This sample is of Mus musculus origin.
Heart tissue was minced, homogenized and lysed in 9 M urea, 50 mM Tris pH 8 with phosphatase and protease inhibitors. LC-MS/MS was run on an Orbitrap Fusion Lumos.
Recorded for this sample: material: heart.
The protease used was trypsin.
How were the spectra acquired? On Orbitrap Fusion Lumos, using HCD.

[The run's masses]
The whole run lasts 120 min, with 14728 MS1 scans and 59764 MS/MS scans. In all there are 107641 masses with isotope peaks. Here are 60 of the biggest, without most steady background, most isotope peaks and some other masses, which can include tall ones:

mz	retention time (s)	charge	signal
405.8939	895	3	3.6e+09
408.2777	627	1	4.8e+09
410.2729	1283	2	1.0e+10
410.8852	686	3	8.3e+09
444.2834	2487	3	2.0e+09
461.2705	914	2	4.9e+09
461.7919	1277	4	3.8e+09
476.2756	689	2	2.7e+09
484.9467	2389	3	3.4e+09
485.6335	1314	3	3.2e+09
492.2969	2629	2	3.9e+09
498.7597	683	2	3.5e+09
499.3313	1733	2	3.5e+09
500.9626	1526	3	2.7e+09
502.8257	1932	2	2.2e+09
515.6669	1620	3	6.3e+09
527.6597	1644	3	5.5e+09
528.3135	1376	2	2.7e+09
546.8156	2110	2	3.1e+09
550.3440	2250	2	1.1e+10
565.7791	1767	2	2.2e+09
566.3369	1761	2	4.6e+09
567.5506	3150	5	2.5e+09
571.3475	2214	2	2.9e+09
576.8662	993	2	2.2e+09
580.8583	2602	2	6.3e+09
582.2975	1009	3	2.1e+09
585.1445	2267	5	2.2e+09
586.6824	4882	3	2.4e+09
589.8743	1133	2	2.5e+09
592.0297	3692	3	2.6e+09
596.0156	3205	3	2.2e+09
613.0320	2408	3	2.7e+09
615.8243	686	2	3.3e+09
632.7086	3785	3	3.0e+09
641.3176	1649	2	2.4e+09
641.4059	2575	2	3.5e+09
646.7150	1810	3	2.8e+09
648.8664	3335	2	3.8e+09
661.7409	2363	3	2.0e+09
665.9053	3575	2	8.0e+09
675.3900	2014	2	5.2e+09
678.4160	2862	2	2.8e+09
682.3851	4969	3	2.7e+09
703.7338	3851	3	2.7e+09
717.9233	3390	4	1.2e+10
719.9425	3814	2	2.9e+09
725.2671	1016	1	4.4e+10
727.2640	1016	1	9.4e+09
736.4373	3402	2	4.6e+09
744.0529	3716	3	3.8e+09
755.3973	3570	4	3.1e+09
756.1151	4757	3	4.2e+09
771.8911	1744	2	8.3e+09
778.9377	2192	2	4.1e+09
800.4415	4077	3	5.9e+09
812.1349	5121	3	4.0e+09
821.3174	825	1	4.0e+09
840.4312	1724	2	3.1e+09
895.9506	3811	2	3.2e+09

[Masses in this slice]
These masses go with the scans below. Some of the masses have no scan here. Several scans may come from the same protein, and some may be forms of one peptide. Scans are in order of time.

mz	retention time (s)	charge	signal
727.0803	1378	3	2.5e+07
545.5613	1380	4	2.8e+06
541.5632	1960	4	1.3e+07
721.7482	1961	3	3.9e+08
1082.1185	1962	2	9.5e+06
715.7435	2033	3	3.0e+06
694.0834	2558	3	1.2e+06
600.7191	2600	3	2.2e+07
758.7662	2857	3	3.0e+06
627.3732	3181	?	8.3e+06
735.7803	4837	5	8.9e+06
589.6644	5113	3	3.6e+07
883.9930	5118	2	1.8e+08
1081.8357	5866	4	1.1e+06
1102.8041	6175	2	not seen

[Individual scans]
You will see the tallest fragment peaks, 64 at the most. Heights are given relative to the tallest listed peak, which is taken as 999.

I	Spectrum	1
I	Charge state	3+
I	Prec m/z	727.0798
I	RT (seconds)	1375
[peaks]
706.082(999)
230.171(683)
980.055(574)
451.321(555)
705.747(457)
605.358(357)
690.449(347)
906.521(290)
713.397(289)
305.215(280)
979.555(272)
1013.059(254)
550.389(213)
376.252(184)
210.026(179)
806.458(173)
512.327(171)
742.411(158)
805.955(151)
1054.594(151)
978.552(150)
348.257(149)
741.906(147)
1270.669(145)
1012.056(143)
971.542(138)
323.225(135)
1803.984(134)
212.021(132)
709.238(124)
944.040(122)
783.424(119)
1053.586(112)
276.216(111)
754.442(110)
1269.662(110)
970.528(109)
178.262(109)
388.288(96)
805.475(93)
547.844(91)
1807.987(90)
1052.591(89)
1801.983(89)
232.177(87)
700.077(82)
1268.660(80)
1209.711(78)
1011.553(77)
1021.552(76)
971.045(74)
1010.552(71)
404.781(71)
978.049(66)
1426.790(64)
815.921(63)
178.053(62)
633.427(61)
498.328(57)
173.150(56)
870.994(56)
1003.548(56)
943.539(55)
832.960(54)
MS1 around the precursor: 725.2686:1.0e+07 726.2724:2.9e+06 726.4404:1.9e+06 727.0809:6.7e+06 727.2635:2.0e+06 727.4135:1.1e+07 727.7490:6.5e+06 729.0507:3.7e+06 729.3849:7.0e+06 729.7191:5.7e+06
Rank 1: [+304.2071]-AK[+304.2071]TNADTDGM[+15.9949]VK[+304.2071] (near certain, 99%)
Annotation: 305.22 [cleaved tag], 348.26 [a(1)], 376.25 [b(1)], 404.78 [b(2)^2], 451.32 [y(1)], 512.33 [b(4)^2], 547.84 [b(5)^2], 550.39 [y(2)], 605.36 [b(6)^2], 633.43 [y(3)-CH4SO], 690.45 [y(4)-CH4SO], 705.75 [p-CH4SO^3], 706.08 [p-CH4SO^3 M+1], 713.40 [b(8)^2], 741.91 [b(9)^2], 742.41 [b(9)^2 M+1], 754.44 [y(4)], 805.48 [y(5)-CH4SO], 906.52 [y(6)-CH4SO], 970.53 [y(6)], 1021.55 [y(7)-CH4SO], 1209.71 [b(6)], 1803.98 [y(11)]

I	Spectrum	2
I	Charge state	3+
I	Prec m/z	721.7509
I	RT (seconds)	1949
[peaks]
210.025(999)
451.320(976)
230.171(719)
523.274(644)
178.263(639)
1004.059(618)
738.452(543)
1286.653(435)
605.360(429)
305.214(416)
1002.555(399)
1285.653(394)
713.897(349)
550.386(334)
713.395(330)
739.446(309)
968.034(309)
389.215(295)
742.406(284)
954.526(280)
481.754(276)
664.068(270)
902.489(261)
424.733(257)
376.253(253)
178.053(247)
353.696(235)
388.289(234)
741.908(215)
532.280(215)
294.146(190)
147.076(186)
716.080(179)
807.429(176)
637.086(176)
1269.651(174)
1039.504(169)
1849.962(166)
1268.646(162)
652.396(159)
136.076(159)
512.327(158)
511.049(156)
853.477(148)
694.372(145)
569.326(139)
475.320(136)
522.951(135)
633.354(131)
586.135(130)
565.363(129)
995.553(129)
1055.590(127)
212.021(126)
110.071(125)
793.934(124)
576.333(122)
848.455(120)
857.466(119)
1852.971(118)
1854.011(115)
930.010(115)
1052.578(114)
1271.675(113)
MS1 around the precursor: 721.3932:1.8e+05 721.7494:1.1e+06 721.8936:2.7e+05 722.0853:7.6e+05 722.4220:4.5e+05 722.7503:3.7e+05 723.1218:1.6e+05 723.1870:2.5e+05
Against scan 1, the neutral mass is about 15.99 Da lighter. The peaks in common include that scan's b(1), b(4)^2, b(6)^2, b(8)^2, b(9)^2, y(1) and y(2). Moved by the same mass: scan 1's y(4) to 738.45, y(6) to 954.53.
Rank 1: [+304.2071]-AK[+304.2071]TNADTDGMVK[+304.2071] (near certain, 99%)
Annotation: 305.21 [cleaved tag], 376.25 [b(1)], 451.32 [y(1)], 512.33 [b(4)^2], 550.39 [y(2)], 605.36 [b(6)^2], 713.40 [b(8)^2], 713.90 [b(8)^2 M+1], 716.08 [p-NH3^3], 738.45 [y(4)], 741.91 [b(9)^2], 742.41 [b(9)^2 M+1], 807.43 [b(10)^2], 848.46 [b(11)-NH3^2], 853.48 [y(5)], 954.53 [y(6)]

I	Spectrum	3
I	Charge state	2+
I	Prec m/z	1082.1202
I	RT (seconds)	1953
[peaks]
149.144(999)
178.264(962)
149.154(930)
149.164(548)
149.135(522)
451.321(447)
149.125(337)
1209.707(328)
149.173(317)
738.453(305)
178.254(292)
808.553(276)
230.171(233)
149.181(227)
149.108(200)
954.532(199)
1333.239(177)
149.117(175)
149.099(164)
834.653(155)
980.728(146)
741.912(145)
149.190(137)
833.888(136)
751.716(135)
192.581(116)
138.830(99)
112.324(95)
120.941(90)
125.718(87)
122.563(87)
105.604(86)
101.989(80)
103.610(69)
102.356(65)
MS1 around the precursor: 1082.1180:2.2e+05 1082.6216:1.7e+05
The same neutral mass as scan 2, at another charge and at about the same time. The peaks in common include that scan's b(9)^2, y(1), y(4) and y(6).
Rank 1: [+304.2071]-AK[+304.2071]TNADTDGMVK[+304.2071] (very likely, 90%)
Annotation: 451.32 [y(1)], 738.45 [y(4)], 741.91 [b(9)^2], 808.55 [b(2)], 954.53 [y(6)], 1209.71 [b(6)]

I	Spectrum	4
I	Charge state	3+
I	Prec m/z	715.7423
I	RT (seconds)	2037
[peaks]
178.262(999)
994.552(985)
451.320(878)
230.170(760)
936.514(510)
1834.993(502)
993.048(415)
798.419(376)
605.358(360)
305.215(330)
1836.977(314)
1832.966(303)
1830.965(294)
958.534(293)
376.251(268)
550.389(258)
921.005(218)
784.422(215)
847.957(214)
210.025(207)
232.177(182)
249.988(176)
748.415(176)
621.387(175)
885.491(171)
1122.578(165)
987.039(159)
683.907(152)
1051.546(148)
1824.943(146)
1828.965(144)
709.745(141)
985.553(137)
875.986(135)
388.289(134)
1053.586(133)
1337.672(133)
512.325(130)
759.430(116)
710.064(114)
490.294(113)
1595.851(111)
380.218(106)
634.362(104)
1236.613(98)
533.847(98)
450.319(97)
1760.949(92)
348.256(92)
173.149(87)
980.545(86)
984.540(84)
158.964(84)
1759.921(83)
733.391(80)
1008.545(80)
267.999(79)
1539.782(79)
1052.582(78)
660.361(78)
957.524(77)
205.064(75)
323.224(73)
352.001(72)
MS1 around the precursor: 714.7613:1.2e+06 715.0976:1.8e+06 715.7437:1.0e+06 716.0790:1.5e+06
Against scan 2, the neutral mass is about 18.03 Da lighter. Recurring here: that scan's b(1), b(4)^2, b(6)^2, y(1) and y(2). Moved by the same mass, divided by the ion's charge: scan 2's b(10)^2 to 798.42, y(6) to 936.51.
Rank 1: [+304.2071]-AK[+304.2071]TNADTD[-18.0106]GMVK[+304.2071] (toss-up, 55%); or [+304.2071]-AK[+304.2071]TNADT[-18.0106]DGMVK[+304.2071] (long shot, 30%); or something unlisted (long shot, 15%)
The fragments leave the site open.
Annotation (first sequence): 305.22 [cleaved tag], 348.26 [a(1)], 376.25 [b(1)], 451.32 [y(1)], 512.33 [b(4)^2], 550.39 [y(2)], 605.36 [b(6)^2], 709.75 [p-H2O^3], 710.06 [p-NH3^3], 798.42 [b(10)^2], 847.96 [b(11)^2], 885.49 [y(11)^2], 936.51 [y(6)], 1051.55 [y(7)], 1122.58 [y(8)], 1236.61 [y(9)], 1337.67 [y(10)], 1595.85 [b(10)]

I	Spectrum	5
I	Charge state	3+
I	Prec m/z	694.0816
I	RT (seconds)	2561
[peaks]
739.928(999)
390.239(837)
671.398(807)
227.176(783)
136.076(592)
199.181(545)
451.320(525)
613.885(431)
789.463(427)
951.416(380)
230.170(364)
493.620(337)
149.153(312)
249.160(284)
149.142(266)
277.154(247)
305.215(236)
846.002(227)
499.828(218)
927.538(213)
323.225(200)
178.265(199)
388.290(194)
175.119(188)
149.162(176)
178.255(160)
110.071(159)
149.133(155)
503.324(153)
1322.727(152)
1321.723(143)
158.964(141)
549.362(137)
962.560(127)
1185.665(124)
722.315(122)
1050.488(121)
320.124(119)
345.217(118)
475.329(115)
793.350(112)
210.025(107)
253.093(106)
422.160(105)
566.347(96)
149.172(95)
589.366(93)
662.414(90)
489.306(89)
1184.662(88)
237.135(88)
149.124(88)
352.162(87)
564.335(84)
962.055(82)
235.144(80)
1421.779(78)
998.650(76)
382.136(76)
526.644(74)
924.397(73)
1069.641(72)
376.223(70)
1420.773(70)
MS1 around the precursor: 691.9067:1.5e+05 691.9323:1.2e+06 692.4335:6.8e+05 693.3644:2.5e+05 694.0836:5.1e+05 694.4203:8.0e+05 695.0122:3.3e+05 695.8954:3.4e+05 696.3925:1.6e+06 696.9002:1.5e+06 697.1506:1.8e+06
Rank 1: IIYIVHDEVK[+304.2071]DK[+304.2071] (near certain, 99%)
Annotation: 110.07 [H immonium], 136.08 [Y immonium], 199.18 [a(2)], 227.18 [b(2)], 237.14 [internal VH], 249.16 [internal IY-CO], 253.09 [internal HD], 277.15 [internal IY], 305.22 [cleaved tag], 352.16 [internal VHD], 376.22 [internal YIV], 382.14 [internal HDE], 390.24 [b(3)], 451.32 [y(1)], 475.33 [a(4)], 489.31 [internal IYIV], 499.83 [y(3)^2], 503.32 [b(4)], 549.36 [y(4)^2], 564.34 [y(9)^3], 566.35 [y(2)], 613.89 [y(5)^2], 671.40 [y(6)^2], 739.93 [y(7)^2], 789.46 [y(8)^2], 846.00 [y(9)^2], 927.54 [y(10)^2], 998.65 [y(3)]

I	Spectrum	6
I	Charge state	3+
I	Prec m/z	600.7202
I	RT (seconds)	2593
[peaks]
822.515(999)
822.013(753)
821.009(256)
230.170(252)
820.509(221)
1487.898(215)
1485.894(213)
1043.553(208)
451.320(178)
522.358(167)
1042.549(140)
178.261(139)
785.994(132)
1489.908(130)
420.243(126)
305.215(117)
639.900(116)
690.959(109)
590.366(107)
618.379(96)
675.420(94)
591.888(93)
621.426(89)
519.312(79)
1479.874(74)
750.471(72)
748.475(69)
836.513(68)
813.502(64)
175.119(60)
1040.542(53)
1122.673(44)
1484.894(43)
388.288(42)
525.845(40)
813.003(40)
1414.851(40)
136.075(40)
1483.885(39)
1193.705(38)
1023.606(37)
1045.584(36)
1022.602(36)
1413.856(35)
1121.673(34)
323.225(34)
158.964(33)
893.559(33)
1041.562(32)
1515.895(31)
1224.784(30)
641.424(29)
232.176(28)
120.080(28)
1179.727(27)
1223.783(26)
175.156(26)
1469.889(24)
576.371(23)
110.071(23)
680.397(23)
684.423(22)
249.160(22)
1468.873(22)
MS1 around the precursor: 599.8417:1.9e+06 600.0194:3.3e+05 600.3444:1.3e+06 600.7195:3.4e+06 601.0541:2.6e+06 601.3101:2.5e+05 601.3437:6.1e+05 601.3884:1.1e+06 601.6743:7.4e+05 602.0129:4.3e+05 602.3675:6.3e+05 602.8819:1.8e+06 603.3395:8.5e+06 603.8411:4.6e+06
Rank 1: [+304.2071]-DVVK[+304.2071]EVAK[+304.2071] (near certain, 99%)
Annotation: 305.22 [cleaved tag], 420.24 [b(1)], 451.32 [y(1)], 519.31 [b(2)], 522.36 [y(2)], 525.85 [b(4)^2], 590.37 [b(5)^2], 591.89 [y(5)^2], 618.38 [b(3)], 621.43 [y(3)], 639.90 [b(6)^2], 641.42 [y(6)^2], 675.42 [b(7)^2], 690.96 [y(7)^2], 750.47 [y(4)], 1179.73 [b(5)]

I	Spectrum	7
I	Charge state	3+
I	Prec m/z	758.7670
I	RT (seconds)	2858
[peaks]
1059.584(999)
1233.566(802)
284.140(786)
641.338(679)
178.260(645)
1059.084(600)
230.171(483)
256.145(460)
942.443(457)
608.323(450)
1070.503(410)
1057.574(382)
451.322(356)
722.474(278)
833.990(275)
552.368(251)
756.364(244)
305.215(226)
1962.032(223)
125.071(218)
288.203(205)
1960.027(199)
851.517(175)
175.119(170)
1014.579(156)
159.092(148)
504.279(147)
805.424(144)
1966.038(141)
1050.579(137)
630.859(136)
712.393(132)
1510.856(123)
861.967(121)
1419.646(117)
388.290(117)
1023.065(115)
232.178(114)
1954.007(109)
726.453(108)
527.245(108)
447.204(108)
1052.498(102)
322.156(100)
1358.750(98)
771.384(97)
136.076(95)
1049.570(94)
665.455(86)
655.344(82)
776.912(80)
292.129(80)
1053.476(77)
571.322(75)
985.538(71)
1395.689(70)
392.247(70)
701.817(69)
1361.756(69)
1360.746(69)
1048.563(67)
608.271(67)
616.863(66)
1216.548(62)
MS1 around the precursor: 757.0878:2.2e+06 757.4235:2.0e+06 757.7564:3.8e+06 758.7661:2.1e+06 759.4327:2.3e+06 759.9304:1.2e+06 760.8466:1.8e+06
Rank 1: [+304.2071]-STDYGK[+304.2071]YEGLTK[+304.2071] (near certain, 99%)
Annotation: 136.08 [Y immonium], 305.22 [cleaved tag], 392.25 [b(1)], 451.32 [y(1)], 552.37 [y(2)], 608.32 [b(3)], 630.86 [b(6)^2], 665.46 [y(3)], 712.39 [b(7)^2], 722.47 [y(4)], 771.38 [b(4)], 776.91 [b(8)^2], 805.42 [b(9)^2], 833.99 [y(9)^2], 851.52 [y(5)], 861.97 [b(10)^2], 1014.58 [y(6)]

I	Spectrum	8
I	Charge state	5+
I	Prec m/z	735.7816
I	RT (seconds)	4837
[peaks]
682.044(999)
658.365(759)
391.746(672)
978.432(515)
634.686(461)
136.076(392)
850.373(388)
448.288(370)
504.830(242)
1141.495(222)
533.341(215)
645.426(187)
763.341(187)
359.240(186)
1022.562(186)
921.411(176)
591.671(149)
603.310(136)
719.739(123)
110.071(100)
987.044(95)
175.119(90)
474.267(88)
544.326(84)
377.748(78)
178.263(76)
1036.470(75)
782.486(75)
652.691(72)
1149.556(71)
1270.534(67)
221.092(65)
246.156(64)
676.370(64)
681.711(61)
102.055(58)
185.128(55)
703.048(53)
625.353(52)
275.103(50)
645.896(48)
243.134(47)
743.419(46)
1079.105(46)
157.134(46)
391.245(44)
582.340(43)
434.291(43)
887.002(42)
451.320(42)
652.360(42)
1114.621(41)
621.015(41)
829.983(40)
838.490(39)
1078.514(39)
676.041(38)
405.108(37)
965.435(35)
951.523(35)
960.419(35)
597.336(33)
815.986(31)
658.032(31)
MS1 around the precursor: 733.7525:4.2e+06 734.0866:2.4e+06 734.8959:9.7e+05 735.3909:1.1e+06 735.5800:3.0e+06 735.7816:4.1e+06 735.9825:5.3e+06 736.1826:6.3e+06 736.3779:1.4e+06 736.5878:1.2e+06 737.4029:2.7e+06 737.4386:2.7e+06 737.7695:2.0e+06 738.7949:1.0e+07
Rank 1: [+304.2071]-VLGAHILGPGAGEM[+15.9949]VNEAALALEYGASC[+57.0215]EDIAR (very likely, 90%)
Annotation: 102.06 [E immonium], 110.07 [H immonium], 136.08 [Y immonium], 157.13 [internal AL-CO], 175.12 [y(1)], 185.13 [internal AL], 221.09 [internal YG], 243.13 [internal LE], 246.16 [y(2)], 359.24 [y(3)], 391.75 [b(5)^2], 405.11 [internal C[+57.0215]ED], 448.29 [b(6)^2], 474.27 [y(4)], 504.83 [b(7)^2], 533.34 [b(8)^2], 603.31 [y(5)], 645.43 [b(4)], 645.90 [b(11)^2], 763.34 [y(6)], 782.49 [b(5)], 850.37 [y(7)], 921.41 [y(8)], 960.42 [y(9)-H2O], 978.43 [y(9)], 1141.50 [y(10)], 1270.53 [y(11)]

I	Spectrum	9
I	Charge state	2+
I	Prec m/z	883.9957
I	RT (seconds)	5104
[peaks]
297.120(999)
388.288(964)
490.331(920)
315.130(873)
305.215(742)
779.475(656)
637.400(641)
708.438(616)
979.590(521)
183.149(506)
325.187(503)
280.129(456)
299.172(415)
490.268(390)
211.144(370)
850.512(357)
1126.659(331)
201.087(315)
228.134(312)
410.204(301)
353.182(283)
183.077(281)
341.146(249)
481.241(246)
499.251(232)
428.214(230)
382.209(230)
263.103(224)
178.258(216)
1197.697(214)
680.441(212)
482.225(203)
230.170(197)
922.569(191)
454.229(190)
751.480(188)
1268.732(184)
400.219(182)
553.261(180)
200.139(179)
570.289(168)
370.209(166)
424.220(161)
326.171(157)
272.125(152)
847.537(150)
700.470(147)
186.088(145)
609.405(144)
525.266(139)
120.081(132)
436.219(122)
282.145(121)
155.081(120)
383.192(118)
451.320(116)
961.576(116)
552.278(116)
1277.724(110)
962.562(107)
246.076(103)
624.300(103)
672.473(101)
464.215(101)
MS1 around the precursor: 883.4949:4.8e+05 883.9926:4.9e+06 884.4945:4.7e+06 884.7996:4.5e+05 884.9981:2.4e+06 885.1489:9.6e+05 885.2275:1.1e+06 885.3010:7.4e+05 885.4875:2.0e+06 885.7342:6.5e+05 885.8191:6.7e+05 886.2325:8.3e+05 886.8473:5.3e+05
Rank 1: EANLAAAFGK[+304.2071]PINF (near certain, 99%)
Annotation: 120.08 [F immonium], 183.08 [b(2)-H2O], 201.09 [b(2)], 263.10 [y(2)-NH3], 280.13 [y(2)], 297.12 [b(3)-H2O], 299.17 [internal ANL], 305.22 [cleaved tag], 315.13 [b(3)], 325.19 [internal PIN], 370.21 [internal ANLA], 400.22 [a(4)], 410.20 [b(4)-H2O], 428.21 [b(4)], 481.24 [b(5)-H2O], 482.23 [b(5)-NH3], 490.27 [y(4)], 499.25 [b(5)], 552.28 [b(6)-H2O], 553.26 [b(6)-NH3], 570.29 [b(6)], 624.30 [b(7)-NH3], 637.40 [internal FGK[+304.2071]], 700.47 [internal GK[+304.2071]PI], 708.44 [internal AFGK[+304.2071]], 922.57 [y(5)], 962.56 [y(6)-NH3], 979.59 [y(6)], 1126.66 [y(7)], 1197.70 [y(8)], 1268.73 [y(9)], 1277.72 [b(10)]

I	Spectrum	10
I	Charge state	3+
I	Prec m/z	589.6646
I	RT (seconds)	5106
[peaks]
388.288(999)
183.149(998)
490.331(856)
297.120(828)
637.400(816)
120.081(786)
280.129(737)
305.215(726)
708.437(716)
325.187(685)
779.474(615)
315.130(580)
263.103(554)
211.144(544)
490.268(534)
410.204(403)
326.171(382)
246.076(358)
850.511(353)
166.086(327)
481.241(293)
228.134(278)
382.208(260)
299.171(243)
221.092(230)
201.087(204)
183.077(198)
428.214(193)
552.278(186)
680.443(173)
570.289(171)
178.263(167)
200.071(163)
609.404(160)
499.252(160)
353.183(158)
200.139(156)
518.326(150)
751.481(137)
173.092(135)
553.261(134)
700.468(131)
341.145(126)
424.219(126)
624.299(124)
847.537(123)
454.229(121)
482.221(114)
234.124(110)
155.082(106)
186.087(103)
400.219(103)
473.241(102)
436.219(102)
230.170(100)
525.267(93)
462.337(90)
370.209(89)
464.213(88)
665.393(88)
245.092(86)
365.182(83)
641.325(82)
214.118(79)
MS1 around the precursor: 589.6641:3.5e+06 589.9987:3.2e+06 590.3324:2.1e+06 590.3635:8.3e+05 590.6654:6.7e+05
The same neutral mass as scan 9, in a different charge state and at about the same time. Shared peaks include that scan's b(2), b(3), b(4), b(5), b(6), y(2) and y(4).
Rank 1: EANLAAAFGK[+304.2071]PINF (near certain, 99%)
Annotation: 120.08 [F immonium], 166.09 [y(1)], 173.09 [a(2)], 183.08 [b(2)-H2O], 201.09 [b(2)], 214.12 [internal AAA], 263.10 [y(2)-NH3], 280.13 [y(2)], 297.12 [b(3)-H2O], 299.17 [internal ANL], 305.22 [cleaved tag], 315.13 [b(3)], 325.19 [internal PIN], 370.21 [internal ANLA], 400.22 [a(4)], 410.20 [b(4)-H2O], 428.21 [b(4)], 473.24 [y(4)-NH3], 481.24 [b(5)-H2O], 482.22 [b(5)-NH3], 490.27 [y(4)], 499.25 [b(5)], 552.28 [b(6)-H2O], 553.26 [b(6)-NH3], 570.29 [b(6)], 624.30 [b(7)-NH3], 637.40 [internal FGK[+304.2071]], 641.33 [b(7)], 700.47 [internal GK[+304.2071]PI], 708.44 [internal AFGK[+304.2071]]

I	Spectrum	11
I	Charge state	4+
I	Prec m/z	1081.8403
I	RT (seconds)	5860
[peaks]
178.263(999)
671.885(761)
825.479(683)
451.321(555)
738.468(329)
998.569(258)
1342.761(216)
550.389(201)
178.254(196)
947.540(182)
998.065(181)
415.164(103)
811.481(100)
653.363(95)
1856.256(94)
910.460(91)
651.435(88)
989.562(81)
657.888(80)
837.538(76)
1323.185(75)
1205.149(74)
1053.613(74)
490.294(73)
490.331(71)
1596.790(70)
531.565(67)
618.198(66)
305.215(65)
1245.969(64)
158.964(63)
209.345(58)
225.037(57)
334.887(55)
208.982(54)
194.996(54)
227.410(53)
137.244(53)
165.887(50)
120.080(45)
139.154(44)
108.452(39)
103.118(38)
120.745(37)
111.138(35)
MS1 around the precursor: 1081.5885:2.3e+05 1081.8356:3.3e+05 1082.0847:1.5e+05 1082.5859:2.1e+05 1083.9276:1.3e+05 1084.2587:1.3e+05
Rank 1: none found

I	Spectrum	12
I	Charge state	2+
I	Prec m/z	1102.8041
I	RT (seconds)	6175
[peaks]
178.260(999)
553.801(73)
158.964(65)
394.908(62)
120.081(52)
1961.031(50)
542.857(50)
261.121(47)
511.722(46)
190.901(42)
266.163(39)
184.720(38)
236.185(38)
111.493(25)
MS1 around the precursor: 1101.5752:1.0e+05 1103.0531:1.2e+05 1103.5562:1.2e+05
Rank 1: unidentified

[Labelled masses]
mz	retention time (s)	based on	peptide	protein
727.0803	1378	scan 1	[+304.2071]-AK[+304.2071]TNADTDGM[+15.9949]VK[+304.2071]	Dld
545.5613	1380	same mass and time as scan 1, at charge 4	[+304.2071]-AK[+304.2071]TNADTDGM[+15.9949]VK[+304.2071]	Dld
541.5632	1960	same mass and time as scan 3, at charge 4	[+304.2071]-AK[+304.2071]TNADTDGMVK[+304.2071]	Dld
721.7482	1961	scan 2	[+304.2071]-AK[+304.2071]TNADTDGMVK[+304.2071]	Dld
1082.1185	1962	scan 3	[+304.2071]-AK[+304.2071]TNADTDGMVK[+304.2071]	Dld
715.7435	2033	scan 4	[+304.2071]-AK[+304.2071]TNADTD[-18.0106]GMVK[+304.2071] (site uncertain)	Dld
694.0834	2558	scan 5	IIYIVHDEVK[+304.2071]DK[+304.2071]	Psma3
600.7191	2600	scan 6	[+304.2071]-DVVK[+304.2071]EVAK[+304.2071]	Psma3
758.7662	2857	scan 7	[+304.2071]-STDYGK[+304.2071]YEGLTK[+304.2071]	Exoc1
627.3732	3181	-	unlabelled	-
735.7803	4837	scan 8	[+304.2071]-VLGAHILGPGAGEM[+15.9949]VNEAALALEYGASC[+57.0215]EDIAR	Dld
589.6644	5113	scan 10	EANLAAAFGK[+304.2071]PINF	Dld
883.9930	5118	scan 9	EANLAAAFGK[+304.2071]PINF	Dld
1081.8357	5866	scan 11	unlabelled	-
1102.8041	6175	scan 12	unlabelled	-

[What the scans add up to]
- Scans 1, 2, 3, 4, 8, 9 and 10: 3 peptides of Dihydrolipoyl dehydrogenase, mitochondrial (Dld, O08749). These scans cover residues 429-440, 450-482 and 496-509 of its 509 residues.
- Scans 5 and 6: 2 peptides of Proteasome subunit alpha type-3 (Psma3, O70435). These scans cover residues 189-208 of its 255 residues.